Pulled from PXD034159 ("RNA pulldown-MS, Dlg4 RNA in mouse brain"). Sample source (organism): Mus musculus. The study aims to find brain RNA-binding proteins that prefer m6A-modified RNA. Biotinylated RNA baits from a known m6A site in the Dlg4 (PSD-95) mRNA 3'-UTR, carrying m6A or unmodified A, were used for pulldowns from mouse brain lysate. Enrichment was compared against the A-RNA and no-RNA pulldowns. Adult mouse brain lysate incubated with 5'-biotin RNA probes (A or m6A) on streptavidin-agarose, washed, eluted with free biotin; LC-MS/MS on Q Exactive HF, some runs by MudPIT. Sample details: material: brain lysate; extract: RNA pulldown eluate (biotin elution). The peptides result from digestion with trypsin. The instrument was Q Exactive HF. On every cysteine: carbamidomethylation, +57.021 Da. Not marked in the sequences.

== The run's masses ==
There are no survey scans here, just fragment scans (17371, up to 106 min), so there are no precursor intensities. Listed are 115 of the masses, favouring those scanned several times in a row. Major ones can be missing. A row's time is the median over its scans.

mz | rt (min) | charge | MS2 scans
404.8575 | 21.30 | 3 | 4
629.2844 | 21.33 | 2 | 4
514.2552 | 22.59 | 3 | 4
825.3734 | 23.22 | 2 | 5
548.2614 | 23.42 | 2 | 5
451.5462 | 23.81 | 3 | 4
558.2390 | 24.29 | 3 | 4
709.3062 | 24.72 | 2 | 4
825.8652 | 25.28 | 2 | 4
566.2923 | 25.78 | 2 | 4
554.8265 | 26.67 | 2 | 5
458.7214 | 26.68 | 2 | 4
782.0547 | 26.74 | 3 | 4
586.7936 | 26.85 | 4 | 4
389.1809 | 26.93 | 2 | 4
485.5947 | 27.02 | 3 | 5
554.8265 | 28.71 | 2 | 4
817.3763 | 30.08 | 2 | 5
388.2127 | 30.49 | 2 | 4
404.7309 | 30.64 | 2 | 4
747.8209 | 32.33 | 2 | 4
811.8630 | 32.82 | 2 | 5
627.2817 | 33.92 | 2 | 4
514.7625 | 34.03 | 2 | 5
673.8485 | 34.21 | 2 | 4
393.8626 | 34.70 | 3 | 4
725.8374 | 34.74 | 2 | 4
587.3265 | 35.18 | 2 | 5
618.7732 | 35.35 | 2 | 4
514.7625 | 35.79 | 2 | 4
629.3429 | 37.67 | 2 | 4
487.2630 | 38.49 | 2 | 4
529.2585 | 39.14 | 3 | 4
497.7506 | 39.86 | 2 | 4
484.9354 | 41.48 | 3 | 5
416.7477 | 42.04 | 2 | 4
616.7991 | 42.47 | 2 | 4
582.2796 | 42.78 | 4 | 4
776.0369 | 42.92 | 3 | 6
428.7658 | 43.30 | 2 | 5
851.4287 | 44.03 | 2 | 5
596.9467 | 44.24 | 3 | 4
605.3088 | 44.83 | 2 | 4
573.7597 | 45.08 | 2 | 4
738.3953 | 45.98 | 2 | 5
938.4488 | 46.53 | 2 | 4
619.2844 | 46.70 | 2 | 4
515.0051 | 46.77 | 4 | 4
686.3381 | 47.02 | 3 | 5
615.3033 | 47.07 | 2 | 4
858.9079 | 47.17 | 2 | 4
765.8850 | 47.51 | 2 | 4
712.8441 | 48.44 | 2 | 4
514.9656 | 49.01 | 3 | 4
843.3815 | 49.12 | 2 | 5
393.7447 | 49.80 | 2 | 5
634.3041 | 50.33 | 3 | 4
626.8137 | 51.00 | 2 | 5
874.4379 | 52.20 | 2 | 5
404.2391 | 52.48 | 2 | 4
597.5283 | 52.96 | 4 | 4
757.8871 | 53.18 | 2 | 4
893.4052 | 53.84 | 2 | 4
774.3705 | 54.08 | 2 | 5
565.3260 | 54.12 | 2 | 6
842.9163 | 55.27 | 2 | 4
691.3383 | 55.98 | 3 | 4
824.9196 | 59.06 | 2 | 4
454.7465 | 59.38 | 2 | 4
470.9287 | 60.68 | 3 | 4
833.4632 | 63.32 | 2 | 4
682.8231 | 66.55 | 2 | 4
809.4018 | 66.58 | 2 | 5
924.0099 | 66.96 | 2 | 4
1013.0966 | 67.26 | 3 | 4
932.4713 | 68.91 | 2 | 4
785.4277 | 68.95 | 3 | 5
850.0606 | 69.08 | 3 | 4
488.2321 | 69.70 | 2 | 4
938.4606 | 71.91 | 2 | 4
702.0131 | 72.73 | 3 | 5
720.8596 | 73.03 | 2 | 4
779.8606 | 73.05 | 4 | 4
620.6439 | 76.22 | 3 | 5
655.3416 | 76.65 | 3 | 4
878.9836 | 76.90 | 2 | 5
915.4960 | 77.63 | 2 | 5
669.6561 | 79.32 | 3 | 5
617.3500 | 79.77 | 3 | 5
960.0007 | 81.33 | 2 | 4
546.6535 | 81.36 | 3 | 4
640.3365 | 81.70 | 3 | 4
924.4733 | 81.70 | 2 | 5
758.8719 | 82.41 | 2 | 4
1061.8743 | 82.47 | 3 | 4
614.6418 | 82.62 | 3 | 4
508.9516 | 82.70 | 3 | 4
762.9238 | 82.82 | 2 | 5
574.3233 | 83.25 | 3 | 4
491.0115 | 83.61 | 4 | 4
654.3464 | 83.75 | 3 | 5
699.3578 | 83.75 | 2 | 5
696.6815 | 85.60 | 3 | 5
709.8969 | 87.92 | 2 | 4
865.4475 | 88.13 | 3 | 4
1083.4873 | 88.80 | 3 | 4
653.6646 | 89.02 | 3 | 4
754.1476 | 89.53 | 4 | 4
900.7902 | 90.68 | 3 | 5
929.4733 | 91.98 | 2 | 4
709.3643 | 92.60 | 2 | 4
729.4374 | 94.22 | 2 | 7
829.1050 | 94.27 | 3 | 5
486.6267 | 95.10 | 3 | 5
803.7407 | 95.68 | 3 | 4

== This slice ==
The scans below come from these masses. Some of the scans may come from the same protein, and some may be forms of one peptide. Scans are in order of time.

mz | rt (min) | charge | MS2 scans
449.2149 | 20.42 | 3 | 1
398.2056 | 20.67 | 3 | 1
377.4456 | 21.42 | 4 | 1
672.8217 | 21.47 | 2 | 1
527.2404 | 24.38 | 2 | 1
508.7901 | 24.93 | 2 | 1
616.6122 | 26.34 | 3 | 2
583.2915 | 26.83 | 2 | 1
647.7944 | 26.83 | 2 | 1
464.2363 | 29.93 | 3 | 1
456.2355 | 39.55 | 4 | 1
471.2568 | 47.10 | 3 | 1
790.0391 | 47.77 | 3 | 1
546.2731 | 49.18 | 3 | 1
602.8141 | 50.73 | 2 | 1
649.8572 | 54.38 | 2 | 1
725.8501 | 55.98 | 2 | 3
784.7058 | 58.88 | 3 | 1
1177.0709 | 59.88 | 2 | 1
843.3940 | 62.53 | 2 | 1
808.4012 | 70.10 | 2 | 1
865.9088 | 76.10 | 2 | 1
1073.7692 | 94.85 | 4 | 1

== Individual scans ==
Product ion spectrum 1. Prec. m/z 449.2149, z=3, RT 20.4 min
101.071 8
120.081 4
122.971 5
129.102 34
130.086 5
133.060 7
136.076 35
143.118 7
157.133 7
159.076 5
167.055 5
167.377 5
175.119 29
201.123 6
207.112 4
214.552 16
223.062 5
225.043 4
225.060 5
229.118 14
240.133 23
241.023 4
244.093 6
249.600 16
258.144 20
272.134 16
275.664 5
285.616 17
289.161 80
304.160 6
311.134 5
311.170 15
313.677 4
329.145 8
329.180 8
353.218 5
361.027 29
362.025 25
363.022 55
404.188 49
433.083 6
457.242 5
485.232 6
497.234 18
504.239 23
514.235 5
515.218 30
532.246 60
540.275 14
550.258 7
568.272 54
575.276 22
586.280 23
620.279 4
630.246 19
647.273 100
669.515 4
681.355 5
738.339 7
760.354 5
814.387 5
Matched peaks: imm Q = 101.071 | y1 = 175.119 | LD-CO internal = 201.123 | LD internal = 229.118 | b2-H2O = 240.133 | DQ internal = 244.093 | b2 = 258.144 | y2-NH3 = 272.134 | y2 = 289.161 | EGAA internal = 329.145 | y3 = 404.188 | b5-H2O = 497.234 | y4-H2O = 514.235 | y4-NH3 = 515.218 | y4 = 532.246 | b6-H2O = 568.272 | b6 = 586.280 | y5-NH3 = 630.246 | y5 = 647.273 | b7-H2O = 681.355 | y6 = 760.354 | b8 = 814.387
Suggested sequence: EKEGAALDQDNR
Certainty: 99%

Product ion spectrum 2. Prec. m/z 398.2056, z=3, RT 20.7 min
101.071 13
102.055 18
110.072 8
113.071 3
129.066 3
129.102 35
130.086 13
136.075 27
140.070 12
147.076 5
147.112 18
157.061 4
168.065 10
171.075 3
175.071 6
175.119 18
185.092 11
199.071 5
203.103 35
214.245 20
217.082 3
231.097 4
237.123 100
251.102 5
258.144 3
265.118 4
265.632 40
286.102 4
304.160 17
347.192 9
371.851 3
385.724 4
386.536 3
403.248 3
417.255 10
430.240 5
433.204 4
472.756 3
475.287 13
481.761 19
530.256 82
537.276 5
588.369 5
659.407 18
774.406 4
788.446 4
Matched peaks: imm E = 102.055 | y1-H2O = 129.102 | y1-NH3 = 130.086 | y1 = 147.112 | a2 = 203.103 | b2 = 231.097 | y2-H2O = 258.144 | y3 = 347.192 | y7-H2O²⁺ = 385.724 | y9-H2O²⁺ = 472.756 | y4 = 475.287 | y9²⁺ = 481.761 | y10-H2O²⁺ = 537.276 | y5 = 588.369 | y6 = 659.407 | y7 = 788.446
Suggested sequence: TESSEALKAEK
Certainty: 99%

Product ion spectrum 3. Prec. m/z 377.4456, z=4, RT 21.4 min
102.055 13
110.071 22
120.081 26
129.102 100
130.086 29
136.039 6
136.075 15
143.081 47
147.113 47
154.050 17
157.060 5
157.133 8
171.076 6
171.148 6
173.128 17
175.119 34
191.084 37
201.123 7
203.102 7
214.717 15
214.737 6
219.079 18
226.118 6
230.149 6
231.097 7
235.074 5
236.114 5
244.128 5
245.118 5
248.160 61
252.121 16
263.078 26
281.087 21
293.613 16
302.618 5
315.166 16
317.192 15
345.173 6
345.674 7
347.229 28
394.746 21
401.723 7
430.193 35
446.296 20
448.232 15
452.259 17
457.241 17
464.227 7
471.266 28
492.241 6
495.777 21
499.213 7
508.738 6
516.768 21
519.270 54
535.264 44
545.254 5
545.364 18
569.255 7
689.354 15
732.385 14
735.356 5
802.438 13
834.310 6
Matched peaks: imm E = 102.055 | y1-H2O = 129.102 | y1-NH3 = 130.086 | y1 = 147.113 | y2-H2O = 230.149 | y2 = 248.160 | b3 = 315.166 | y3 = 347.229 | y7²⁺ = 394.746 | b4 = 430.193 | y4 = 446.296 | y8²⁺ = 452.259 | y9²⁺ = 495.777 | b5-H2O = 499.213 | y5 = 545.364 | b8 = 834.310
Suggested sequence: KGEDSSDDKVVVTK
Certainty: 99%

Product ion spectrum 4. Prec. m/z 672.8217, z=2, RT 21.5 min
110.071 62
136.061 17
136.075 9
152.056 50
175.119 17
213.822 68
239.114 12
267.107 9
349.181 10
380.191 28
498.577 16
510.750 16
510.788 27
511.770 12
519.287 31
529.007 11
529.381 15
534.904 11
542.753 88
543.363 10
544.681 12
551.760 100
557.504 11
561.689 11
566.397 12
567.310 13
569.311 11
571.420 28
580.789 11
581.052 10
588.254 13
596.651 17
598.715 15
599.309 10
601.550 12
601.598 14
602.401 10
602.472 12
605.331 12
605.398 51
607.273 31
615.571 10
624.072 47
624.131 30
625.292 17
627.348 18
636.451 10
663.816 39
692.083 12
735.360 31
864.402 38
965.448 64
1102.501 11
Matched peaks: imm H = 110.071 | y1 = 175.119 | HT internal = 239.114 | EH internal = 267.107 | y3 = 349.181 | b3 = 380.191 | y5 = 519.287 | y10-H2O²⁺ = 542.753 | y10²⁺ = 551.760 | y11-H2O²⁺ = 607.273 | p-H2O²⁺ = 663.816 | y7 = 735.360 | y8 = 864.402 | y9 = 965.448 | y10 = 1102.501
Suggested sequence: IEHTETDAVSSR
Certainty: 99%

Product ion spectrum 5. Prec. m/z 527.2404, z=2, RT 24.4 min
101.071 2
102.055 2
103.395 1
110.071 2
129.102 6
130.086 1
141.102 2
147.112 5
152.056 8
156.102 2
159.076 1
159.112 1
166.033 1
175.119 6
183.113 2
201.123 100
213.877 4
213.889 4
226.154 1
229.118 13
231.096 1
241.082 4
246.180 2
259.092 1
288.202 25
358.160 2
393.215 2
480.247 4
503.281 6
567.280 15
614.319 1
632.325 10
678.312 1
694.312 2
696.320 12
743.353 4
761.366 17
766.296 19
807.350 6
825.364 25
Matched peaks: imm E = 102.055 | y1-H2O = 129.102 | y1-NH3 = 130.086 | y1 = 147.112 | a2 = 201.123 | b2 = 229.118 | EE-CO internal = 231.096 | EE-H2O internal = 241.082 | y2 = 246.180 | EE internal = 259.092 | b3 = 358.160 | y3 = 393.215 | y4 = 480.247 | y5-CH4SO = 503.281 | y5 = 567.280 | y6-CH4SO = 632.325 | y6-H2O = 678.312 | y6 = 696.320 | y7-CH4SO = 761.366 | y7-H2O = 807.350 | y7 = 825.364
Suggested sequence: DIEESSM(ox)VK
Certainty: 99%

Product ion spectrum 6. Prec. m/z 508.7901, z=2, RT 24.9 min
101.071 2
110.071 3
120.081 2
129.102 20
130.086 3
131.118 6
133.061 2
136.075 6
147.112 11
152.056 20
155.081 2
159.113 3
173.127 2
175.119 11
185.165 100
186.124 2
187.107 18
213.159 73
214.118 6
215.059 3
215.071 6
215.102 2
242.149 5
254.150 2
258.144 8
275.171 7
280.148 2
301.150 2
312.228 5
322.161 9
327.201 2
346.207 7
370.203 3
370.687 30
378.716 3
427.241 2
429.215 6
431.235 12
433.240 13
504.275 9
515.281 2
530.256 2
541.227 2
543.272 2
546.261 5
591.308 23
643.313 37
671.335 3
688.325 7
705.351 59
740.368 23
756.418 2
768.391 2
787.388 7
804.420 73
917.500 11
Matched peaks: imm Q = 101.071 | y1-H2O = 129.102 | y1-NH3 = 130.086 | y1 = 147.112 | a2 = 185.165 | VN-CO internal = 186.124 | b2 = 213.159 | VN internal = 214.118 | y2-NH3 = 258.144 | y2 = 275.171 | VNS internal = 301.150 | b3 = 312.228 | LVN internal = 327.201 | y3 = 346.207 | y4 = 433.240 | y5 = 504.275 | y6 = 591.308 | y7-NH3 = 688.325 | y7 = 705.351 | y8-NH3 = 787.388 | y8 = 804.420 | y9 = 917.500
Suggested sequence: VLVNSASAQK
Certainty: 99%

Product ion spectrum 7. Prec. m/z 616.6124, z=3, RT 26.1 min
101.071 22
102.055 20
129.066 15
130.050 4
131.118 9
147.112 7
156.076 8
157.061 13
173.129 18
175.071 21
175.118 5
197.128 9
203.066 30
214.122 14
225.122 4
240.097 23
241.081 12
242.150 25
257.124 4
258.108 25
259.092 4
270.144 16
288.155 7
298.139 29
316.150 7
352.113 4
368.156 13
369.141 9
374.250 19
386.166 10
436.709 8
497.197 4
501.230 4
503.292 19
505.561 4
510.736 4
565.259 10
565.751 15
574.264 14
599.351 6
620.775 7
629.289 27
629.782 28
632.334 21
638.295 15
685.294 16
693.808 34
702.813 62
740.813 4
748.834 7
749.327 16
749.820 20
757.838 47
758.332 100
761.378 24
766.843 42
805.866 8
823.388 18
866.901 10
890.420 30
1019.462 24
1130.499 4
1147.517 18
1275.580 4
Matched peaks: nothing assigned
Suggested sequence: no confident match

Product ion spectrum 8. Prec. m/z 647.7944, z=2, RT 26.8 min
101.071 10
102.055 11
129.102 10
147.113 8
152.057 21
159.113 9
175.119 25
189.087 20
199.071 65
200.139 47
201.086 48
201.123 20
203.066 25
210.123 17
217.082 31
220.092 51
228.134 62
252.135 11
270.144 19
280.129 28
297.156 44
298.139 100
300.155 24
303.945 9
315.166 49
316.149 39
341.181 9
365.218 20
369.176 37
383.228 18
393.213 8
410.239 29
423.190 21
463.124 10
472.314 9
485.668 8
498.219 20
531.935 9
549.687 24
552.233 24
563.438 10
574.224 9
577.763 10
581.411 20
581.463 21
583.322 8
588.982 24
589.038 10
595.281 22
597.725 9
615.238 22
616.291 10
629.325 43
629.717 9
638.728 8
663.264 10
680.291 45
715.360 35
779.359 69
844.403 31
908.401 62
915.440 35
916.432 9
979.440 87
Matched peaks: imm Q = 101.071 | a1 = 102.055 | y1-H2O = 129.102 | y1 = 147.113 | a2 = 189.087 | b2-H2O = 199.071 | b2 = 217.082 | b3-H2O = 298.139 | VAE internal = 300.155 | b3 = 316.149 | b4-H2O = 369.176 | y3 = 423.190 | b5-H2O = 498.219 | y4 = 552.233 | y5-CH4SO = 616.291 | y5-NH3 = 663.264 | y5 = 680.291 | y6-CH4SO = 715.360 | y6 = 779.359 | y7-CH4SO = 844.403 | y7 = 908.401 | y8-CH4SO = 915.440 | y8 = 979.440
Suggested sequence: ESVAEVQEM(ox)EK
Certainty: 99%

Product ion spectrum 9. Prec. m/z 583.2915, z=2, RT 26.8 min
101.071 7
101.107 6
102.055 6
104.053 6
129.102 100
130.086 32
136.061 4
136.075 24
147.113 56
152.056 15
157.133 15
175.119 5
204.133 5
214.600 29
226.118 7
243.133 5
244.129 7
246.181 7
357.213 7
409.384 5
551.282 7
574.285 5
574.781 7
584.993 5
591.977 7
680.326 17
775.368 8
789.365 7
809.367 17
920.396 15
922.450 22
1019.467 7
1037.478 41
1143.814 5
Matched peaks: a1 = 101.107 | imm E = 102.055 | imm M = 104.053 | y1-H2O = 129.102 | y1-NH3 = 130.086 | y1 = 147.113 | b2-H2O = 226.118 | IE internal = 243.133 | b2 = 244.129 | y2 = 246.181 | b3 = 357.213 | y5 = 551.282 | p-H2O²⁺ = 574.285 | p-NH3²⁺ = 574.781 | y6 = 680.326 | b7 = 789.365 | y7 = 809.367 | b8 = 920.396 | y8 = 922.450 | b9 = 1019.467 | y9 = 1037.478
Suggested sequence: KDIEESSMVK
Certainty: 99%

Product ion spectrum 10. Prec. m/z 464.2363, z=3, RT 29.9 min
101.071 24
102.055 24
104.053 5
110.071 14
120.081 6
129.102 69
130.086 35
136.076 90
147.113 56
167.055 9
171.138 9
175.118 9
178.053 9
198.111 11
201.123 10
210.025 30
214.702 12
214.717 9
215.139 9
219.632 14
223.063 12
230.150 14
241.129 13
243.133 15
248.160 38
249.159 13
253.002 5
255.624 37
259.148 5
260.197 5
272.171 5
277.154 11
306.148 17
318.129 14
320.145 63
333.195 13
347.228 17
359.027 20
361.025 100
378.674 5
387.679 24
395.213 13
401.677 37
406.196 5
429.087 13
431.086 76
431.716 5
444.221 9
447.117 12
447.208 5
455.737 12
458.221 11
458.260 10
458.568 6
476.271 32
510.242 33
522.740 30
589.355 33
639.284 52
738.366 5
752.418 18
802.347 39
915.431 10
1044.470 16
Matched peaks: imm E = 102.055 | imm H = 110.071 | y1-H2O = 129.102 | y1-NH3 = 130.086 | imm Y = 136.076 | y1 = 147.113 | b3²⁺ = 198.111 | VT internal = 201.123 | LE-CO internal = 215.139 | y2-H2O = 230.150 | b2-NH3 = 241.129 | LE internal = 243.133 | y2 = 248.160 | YL-CO internal = 249.159 | b4²⁺ = 255.624 | YL internal = 277.154 | b5²⁺ = 320.145 | y3 = 347.228 | b3 = 395.213 | b6²⁺ = 401.677 | EYL internal = 406.196 | b7²⁺ = 458.221 | y4-H2O = 458.260 | y4 = 476.271 | b4 = 510.242 | b8²⁺ = 522.740 | y5 = 589.355 | b5 = 639.284 | y6 = 752.418 | b6 = 802.347 | b7 = 915.431 | b8 = 1044.470
Suggested sequence: TRHDEYLEVTK
Certainty: 99%

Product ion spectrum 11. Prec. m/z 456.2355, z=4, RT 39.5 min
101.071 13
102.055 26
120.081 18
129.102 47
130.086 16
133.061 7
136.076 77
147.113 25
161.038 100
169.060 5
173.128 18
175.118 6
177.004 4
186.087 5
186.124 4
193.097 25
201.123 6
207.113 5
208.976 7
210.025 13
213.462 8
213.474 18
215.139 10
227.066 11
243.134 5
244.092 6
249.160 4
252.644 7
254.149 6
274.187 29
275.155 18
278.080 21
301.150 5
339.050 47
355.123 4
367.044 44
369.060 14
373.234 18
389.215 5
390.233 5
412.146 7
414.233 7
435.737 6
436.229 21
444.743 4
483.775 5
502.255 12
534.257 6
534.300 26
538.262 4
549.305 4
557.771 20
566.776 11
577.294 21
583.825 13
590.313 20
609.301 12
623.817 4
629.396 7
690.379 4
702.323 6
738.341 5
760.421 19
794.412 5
Matched peaks: imm Q = 101.071 | imm E = 102.055 | y1-H2O = 129.102 | y1-NH3 = 130.086 | imm Y = 136.076 | y1 = 147.113 | b2 = 186.124 | b3 = 301.150 | y3 = 390.233 | b4 = 414.233 | y8-H2O²⁺ = 435.737 | y8-NH3²⁺ = 436.229 | y8²⁺ = 444.743 | y9²⁺ = 502.255 | a5 = 549.305 | y10-H2O²⁺ = 557.771 | y10²⁺ = 566.776 | b5 = 577.294 | y5 = 590.313 | b6 = 690.379 | y7 = 760.421
Suggested sequence: GKDLYLEDQGLAEKDK
Certainty: 99%

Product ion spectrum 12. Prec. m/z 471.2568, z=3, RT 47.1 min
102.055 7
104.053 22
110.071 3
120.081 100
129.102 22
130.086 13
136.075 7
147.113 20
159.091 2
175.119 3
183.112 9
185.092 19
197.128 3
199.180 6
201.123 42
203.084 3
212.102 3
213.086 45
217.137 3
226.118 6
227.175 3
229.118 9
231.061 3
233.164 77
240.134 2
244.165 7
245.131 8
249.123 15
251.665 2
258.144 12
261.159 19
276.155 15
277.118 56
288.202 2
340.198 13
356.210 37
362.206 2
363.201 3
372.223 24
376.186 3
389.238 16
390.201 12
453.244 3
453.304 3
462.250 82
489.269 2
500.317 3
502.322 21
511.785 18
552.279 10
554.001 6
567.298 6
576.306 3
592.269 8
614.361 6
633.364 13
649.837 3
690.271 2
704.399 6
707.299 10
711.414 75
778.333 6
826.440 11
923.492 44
Matched peaks: imm E = 102.055 | imm F = 120.081 | y1-H2O = 129.102 | y1-NH3 = 130.086 | y1 = 147.113 | PD-CO internal = 185.092 | VP internal = 197.128 | EV-CO internal = 201.123 | PN internal = 212.102 | PD internal = 213.086 | PQ internal = 226.118 | EV internal = 229.118 | a2 = 233.164 | FE-CO internal = 249.123 | y2-NH3 = 258.144 | b2 = 261.159 | FE internal = 277.118 | PNK internal = 340.198 | y6²⁺ = 356.210 | a3 = 362.206 | y3 = 372.223 | FEV internal = 376.186 | b3 = 390.201 | y8-H2O²⁺ = 453.244 | y8²⁺ = 462.250 | b4 = 489.269 | y4 = 500.317 | y9²⁺ = 511.785 | PDPNK internal = 552.279 | y10-H2O²⁺ = 567.298 | y10²⁺ = 576.306 | y5 = 614.361 | y11²⁺ = 649.837 | y6 = 711.414 | y7 = 826.440 | y8 = 923.492
Suggested sequence: LFEVPDPNKPQK
Certainty: 99%
Probably mixed in: KSFNDDAMLIEK/3 at m/z 470.90, with y2 = 276.155 | b3 = 363.201 | y3 = 389.238 | y4 = 502.322 | b5 = 592.269 | y5 = 633.364 | y6 = 704.399 | b6 = 707.299 | b7 = 778.333

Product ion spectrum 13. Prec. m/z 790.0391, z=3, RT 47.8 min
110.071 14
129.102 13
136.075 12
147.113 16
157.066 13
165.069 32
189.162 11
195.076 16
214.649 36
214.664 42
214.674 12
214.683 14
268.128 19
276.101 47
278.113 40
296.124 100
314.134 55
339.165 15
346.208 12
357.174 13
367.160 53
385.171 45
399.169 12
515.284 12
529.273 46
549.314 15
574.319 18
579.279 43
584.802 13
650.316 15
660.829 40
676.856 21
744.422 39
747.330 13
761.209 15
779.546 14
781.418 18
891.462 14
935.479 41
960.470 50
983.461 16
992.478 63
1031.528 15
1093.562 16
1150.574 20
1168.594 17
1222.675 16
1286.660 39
Matched peaks: y1-H2O = 129.102 | y1 = 147.113 | b2-H2O = 195.076 | b3-H2O = 296.124 | b3 = 314.134 | y3 = 346.208 | a4 = 357.174 | b4-H2O = 367.160 | b4 = 385.171 | y5 = 574.319 | y7 = 744.422 | y8 = 891.462 | y20-CH4SO²⁺ = 960.470 | y20-H2O²⁺ = 983.461 | y20²⁺ = 992.478 | y10 = 1093.562 | y11 = 1150.574
Suggested sequence: (pyro)-QTTAPATM(ox)STAASGTTM(ox)GLVEQAK
Certainty: 90%

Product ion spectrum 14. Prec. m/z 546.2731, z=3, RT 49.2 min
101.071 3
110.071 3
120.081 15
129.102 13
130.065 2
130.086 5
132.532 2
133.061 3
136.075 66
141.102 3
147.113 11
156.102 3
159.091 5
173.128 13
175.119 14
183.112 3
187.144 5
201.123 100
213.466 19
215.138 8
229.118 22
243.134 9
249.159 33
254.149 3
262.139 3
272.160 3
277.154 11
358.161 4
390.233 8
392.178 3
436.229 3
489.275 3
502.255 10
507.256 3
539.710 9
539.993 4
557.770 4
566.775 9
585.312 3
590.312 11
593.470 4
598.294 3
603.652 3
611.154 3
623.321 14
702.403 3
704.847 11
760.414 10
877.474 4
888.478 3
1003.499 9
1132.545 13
Against scan 11, this peptide measures about 185.12 Da lighter. The peaks in common include that scan's y1, y3, y5, y7, y9²⁺ and y10²⁺. Moved by the same mass: scan 11's b4 to 229.118 (b2 here), b5 to 392.178 (b3 here).
Matched peaks: imm Q = 101.071 | y1-H2O = 129.102 | y1-NH3 = 130.086 | imm Y = 136.075 | y1 = 147.113 | a2 = 201.123 | LE-CO internal = 215.138 | b2 = 229.118 | LE internal = 243.134 | LY-CO internal = 249.159 | y2 = 262.139 | LY internal = 277.154 | LED internal = 358.161 | y3 = 390.233 | b3 = 392.178 | y8-NH3²⁺ = 436.229 | y9²⁺ = 502.255 | y10-H2O²⁺ = 557.770 | y10²⁺ = 566.775 | y5 = 590.312 | y11²⁺ = 623.321 | y12²⁺ = 704.847 | y7 = 760.414 | y8 = 888.478 | y9 = 1003.499 | y10 = 1132.545
Suggested sequence: DLYLEDQGLAEKDK
Certainty: 99%

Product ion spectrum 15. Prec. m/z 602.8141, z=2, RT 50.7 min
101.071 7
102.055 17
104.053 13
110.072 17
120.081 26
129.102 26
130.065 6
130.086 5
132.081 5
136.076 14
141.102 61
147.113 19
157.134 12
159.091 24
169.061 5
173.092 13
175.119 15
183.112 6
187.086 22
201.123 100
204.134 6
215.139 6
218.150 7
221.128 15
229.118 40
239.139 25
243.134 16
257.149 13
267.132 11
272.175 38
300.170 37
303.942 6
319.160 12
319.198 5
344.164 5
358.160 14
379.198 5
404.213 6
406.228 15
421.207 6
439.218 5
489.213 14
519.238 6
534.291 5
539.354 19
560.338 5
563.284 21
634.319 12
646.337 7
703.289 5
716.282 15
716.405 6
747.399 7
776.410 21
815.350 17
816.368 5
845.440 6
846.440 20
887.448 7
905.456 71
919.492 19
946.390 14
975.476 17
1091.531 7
Matched peaks: imm Q = 101.071 | imm E = 102.055 | y1-H2O = 129.102 | y1-NH3 = 130.086 | y1 = 147.113 | imm W = 159.091 | y2-NH3 = 201.123 | y2 = 218.150 | a2 = 272.175 | b2 = 300.170 | y3 = 319.198 | y4 = 406.228 | y5 = 534.291 | y7 = 776.410 | y8-H2O = 887.448 | y8 = 905.456 | y9 = 1091.531
Suggested sequence: LWEELQSTAK
Certainty: 99%

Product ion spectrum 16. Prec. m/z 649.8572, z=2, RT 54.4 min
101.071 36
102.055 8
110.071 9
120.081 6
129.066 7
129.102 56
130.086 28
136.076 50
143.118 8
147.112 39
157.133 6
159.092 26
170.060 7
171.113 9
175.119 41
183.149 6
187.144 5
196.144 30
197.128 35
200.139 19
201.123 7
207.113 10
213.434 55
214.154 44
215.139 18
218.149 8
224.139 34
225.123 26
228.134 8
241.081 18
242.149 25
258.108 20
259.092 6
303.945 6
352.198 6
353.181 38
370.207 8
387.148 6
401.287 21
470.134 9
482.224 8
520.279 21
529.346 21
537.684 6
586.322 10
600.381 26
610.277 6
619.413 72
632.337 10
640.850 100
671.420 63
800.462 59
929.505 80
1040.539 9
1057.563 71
Matched peaks: a1 = 101.071 | imm E = 102.055 | y1 = 175.119 | a2 = 214.154 | b2-H2O = 224.139 | b2-NH3 = 225.123 | EE-H2O internal = 241.081 | b2 = 242.149 | QE internal = 258.108 | EE internal = 259.092 | b3-H2O = 352.198 | b3-NH3 = 353.181 | b3 = 370.207 | QEE internal = 387.148 | y3 = 401.287 | b4-NH3 = 482.224 | y9-H2O²⁺ = 520.279 | y4 = 529.346 | y5 = 600.381 | b5-H2O = 610.277 | p-H2O²⁺ = 640.850 | y6 = 671.420 | y7 = 800.462 | y8 = 929.505 | y9-NH3 = 1040.539 | y9 = 1057.563
Suggested sequence: QLQEEAAQLIR
Certainty: 99%

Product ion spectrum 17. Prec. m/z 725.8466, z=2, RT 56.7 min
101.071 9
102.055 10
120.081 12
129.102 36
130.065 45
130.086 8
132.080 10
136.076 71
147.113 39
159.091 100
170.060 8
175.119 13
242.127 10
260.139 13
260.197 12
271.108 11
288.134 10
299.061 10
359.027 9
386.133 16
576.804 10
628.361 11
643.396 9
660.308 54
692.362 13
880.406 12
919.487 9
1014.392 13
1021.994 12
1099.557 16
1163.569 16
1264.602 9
Matched peaks: imm E = 102.055 | y1-H2O = 129.102 | y1-NH3 = 130.086 | y1 = 147.113 | imm W = 159.091 | a2 = 260.139 | y2 = 260.197 | b2 = 288.134 | y6-CH4SO = 628.361 | y6 = 692.362 | y8 = 919.487 | y10-CH4SO = 1099.557 | y10 = 1163.569 | y11 = 1264.602
Suggested sequence: WTDENIDM(ox)VALK
Certainty: 99%

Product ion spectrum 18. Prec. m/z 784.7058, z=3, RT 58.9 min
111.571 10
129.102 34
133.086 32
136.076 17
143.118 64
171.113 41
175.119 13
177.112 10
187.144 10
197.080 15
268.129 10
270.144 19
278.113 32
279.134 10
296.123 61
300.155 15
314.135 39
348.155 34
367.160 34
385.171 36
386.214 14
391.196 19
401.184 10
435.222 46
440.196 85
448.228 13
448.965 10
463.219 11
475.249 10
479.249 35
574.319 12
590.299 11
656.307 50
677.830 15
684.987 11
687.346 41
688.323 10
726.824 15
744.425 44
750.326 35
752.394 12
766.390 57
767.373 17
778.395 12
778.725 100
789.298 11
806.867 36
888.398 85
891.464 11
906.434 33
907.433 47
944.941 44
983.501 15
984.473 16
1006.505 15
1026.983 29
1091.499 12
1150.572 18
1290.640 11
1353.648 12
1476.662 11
Relative to scan 13, this peptide measures about 16.00 Da lighter. The peaks in common include scan 13's b3, b4, y5, y7, y8 and y11. Shifted by that mass, divided by the ion's charge: that scan's y20²⁺ to 984.473.
Matched peaks: y1-H2O = 129.102 | b3-H2O = 296.123 | b3 = 314.135 | b4-H2O = 367.160 | b4 = 385.171 | y4 = 475.249 | y5 = 574.319 | y7 = 744.425 | y8 = 891.464 | y20²⁺ = 984.473 | y11 = 1150.572 | y13-H2O = 1290.640
Suggested sequence: (pyro)-QTTAPATMSTAASGTTM(ox)GLVEQAK
Certainty: 90%

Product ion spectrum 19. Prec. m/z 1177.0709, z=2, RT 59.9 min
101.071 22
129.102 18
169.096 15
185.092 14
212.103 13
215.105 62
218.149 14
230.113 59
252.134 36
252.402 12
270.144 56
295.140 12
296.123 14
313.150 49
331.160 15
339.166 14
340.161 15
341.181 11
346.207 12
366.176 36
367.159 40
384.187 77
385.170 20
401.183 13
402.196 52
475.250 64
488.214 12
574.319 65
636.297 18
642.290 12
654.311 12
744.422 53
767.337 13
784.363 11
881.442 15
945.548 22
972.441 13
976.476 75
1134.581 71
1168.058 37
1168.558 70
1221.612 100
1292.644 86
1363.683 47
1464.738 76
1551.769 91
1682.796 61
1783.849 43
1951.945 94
Against scan 18, this peptide measures about 1.03 Da heavier. Shared peaks include that scan's y4, y5 and y7.
Matched peaks: a1 = 101.071 | y1-H2O = 129.102 | AP internal = 169.096 | b2-H2O = 212.103 | y2 = 218.149 | b2 = 230.113 | TAP-H2O internal = 252.134 | TAP internal = 270.144 | b3-H2O = 313.150 | b3 = 331.160 | TAPA internal = 341.181 | y3 = 346.207 | b4-H2O = 384.187 | b4-NH3 = 385.170 | PATM internal = 401.183 | b4 = 402.196 | y4 = 475.250 | PATMS internal = 488.214 | y5 = 574.319 | b7-NH3 = 654.311 | y7 = 744.422 | b8-H2O = 784.363 | b10-H2O = 972.441 | y20²⁺ = 976.476 | y11 = 1134.581 | p-H2O²⁺ = 1168.058 | p-NH3²⁺ = 1168.558 | y12 = 1221.612 | y13 = 1292.644 | y14 = 1363.683 | y15 = 1464.738 | y16 = 1551.769 | y17 = 1682.796 | y18 = 1783.849 | y20 = 1951.945
Suggested sequence: QTTAPATMSTAASGTTMGLVEQAK
Certainty: 99%

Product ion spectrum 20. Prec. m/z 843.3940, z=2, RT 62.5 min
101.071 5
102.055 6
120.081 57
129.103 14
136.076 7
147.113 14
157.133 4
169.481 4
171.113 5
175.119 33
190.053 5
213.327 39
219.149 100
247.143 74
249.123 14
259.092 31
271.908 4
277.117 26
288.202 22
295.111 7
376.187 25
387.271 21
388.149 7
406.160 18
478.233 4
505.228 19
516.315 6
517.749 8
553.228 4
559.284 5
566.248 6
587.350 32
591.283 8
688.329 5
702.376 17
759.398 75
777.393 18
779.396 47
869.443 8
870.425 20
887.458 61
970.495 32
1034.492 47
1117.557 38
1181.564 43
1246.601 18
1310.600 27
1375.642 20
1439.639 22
Matched peaks: imm Q = 101.071 | imm E = 102.055 | imm F = 120.081 | y1 = 175.119 | a2 = 219.149 | b2 = 247.143 | FE-CO internal = 249.123 | EE internal = 259.092 | FE internal = 277.117 | y2 = 288.202 | FM(ox) internal = 295.111 | b3 = 376.187 | y3 = 387.271 | FEE-H2O internal = 388.149 | FEE internal = 406.160 | b4 = 505.228 | y4 = 516.315 | y9²⁺ = 517.749 | FEEF internal = 553.228 | y10-CH4SO²⁺ = 559.284 | y5 = 587.350 | y10²⁺ = 591.283 | y6 = 702.376 | y7 = 759.398 | y8-H2O = 869.443 | y8-NH3 = 870.425 | y8 = 887.458 | y9-CH4SO = 970.495 | y9 = 1034.492 | y10-CH4SO = 1117.557 | y10 = 1181.564 | y11-CH4SO = 1246.601 | y11 = 1310.600 | y12-CH4SO = 1375.642 | y12 = 1439.639
Suggested sequence: VFEEFM(ox)QGDAEVLR
Certainty: 99%

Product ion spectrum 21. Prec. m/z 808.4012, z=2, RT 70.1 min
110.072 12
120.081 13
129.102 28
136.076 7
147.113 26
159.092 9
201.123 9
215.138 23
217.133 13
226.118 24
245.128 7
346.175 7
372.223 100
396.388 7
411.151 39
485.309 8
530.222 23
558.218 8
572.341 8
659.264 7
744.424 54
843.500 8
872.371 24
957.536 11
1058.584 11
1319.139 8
Matched peaks: imm F = 120.081 | y1-H2O = 129.102 | y1 = 147.113 | VT internal = 201.123 | PF-CO internal = 217.133 | PQ internal = 226.118 | PF internal = 245.128 | PFT internal = 346.175 | y3 = 372.223 | b4 = 411.151 | y4 = 485.309 | a5 = 530.222 | b5 = 558.218 | y5 = 572.341 | b6 = 659.264 | y7 = 744.424 | y8 = 843.500 | b8 = 872.371 | y9 = 957.536 | y10 = 1058.584
Suggested sequence: (pyro)-QSDPFTNVTASLPQK
Certainty: 99%

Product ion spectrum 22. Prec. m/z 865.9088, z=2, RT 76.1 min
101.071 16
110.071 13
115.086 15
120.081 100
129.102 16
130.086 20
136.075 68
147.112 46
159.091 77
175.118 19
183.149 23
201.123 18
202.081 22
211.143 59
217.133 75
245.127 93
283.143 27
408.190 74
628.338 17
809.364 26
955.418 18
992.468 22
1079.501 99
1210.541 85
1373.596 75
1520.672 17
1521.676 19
Matched peaks: imm F = 120.081 | y1-H2O = 129.102 | y1-NH3 = 130.086 | imm Y = 136.075 | y1 = 147.112 | a2 = 183.149 | b2 = 211.143 | PF-CO internal = 217.133 | PF internal = 245.127 | PFY internal = 408.190 | y13²⁺ = 809.364 | b8 = 955.418 | y8 = 992.468 | y9 = 1079.501 | y10 = 1210.541 | y11 = 1373.596 | y12 = 1520.672 | y12 isotope = 1521.676
Suggested sequence: IPFYMSTDCENLLK
Certainty: 99%

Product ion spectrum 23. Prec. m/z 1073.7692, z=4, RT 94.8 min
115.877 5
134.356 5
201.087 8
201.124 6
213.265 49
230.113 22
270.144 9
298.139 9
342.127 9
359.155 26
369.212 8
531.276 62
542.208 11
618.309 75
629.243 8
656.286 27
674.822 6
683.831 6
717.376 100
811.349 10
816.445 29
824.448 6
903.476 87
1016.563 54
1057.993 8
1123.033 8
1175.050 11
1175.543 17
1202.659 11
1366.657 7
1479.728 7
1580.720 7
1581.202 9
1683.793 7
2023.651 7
Matched peaks: AE internal = 201.087 | y2-NH3 = 201.124 | b2 = 230.113 | EPA internal = 298.139 | b3-NH3 = 342.127 | b3 = 359.155 | y5 = 531.276 | PEDAE internal = 542.208 | y6 = 618.309 | PEDAES internal = 629.243 | b6 = 656.286 | b12-H2O²⁺ = 674.822 | b12²⁺ = 683.831 | y7 = 717.376 | y8 = 816.445 | y9 = 903.476 | y10 = 1016.563 | b19²⁺ = 1057.993 | b21²⁺ = 1175.050 | b21²⁺ isotope = 1175.543 | y12 = 1202.659 | b12 = 1366.657 | b13 = 1479.728 | b29-NH3²⁺ = 1580.720
Suggested sequence: TQEPAEPQKDELLGFTDQSFSPEDAESLSVLSVVSPDTAK
Certainty: 90%

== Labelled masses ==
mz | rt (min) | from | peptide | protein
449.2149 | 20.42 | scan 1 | EKEGAALDQDNR | Map1a
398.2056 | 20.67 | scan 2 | TESSEALKAEK | Map1a
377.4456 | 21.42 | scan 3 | KGEDSSDDKVVVTK | Nefm
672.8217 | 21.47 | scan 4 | IEHTETDAVSSR | Tmem63b
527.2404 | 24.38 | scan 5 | DIEESSM(ox)VK | Nefm
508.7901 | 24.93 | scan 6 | VLVNSASAQK | Clasp2
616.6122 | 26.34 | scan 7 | no label | -
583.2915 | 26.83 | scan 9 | KDIEESSMVK | Nefm
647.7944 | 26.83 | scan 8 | ESVAEVQEM(ox)EK | Iqsec1
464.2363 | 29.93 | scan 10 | TRHDEYLEVTK | Map1a
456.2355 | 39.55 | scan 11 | GKDLYLEDQGLAEKDK | Map1a
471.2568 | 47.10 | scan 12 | LFEVPDPNKPQK | Iqsec1
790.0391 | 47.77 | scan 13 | (pyro)-QTTAPATM(ox)STAASGTTM(ox)GLVEQAK | Camk2b
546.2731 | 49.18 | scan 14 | DLYLEDQGLAEKDK | Map1a
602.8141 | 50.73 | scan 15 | LWEELQSTAK | Sptb
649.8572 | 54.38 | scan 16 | QLQEEAAQLIR | Lzts3
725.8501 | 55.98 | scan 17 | WTDENIDM(ox)VALK | Dync1h1
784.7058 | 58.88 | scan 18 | (pyro)-QTTAPATMSTAASGTTM(ox)GLVEQAK | Camk2b
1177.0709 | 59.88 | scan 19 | QTTAPATMSTAASGTTMGLVEQAK | Camk2b
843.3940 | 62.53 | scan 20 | VFEEFM(ox)QGDAEVLR | Itpka
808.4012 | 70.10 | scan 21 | (pyro)-QSDPFTNVTASLPQK | Rab11fip2
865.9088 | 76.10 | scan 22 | IPFYMSTDCENLLK | Mark2 (or a close relative)
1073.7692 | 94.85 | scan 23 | TQEPAEPQKDELLGFTDQSFSPEDAESLSVLSVVSPDTAK | Map1a

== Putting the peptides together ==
- Scans 1, 2, 10, 11, 14 and 23: 6 peptides of Microtubule-associated protein 1A (Map1a, Q9QYR6). These scans cover residues 382-392, 1113-1152, 1417-1432, 1531-1542 and 2186-2196 of its 2776 residues.
- Scans 3, 5 and 9: 3 peptides of Neurofilament medium polypeptide (Nefm, P08553). These scans cover residues 206-215 and 775-788 of its 848 residues.
- Scans 8 and 12: 2 peptides of IQ motif and SEC7 domain-containing protein 1 (Iqsec1, Q8R0S2). These scans cover residues 757-768 and 857-867 of its 961 residues.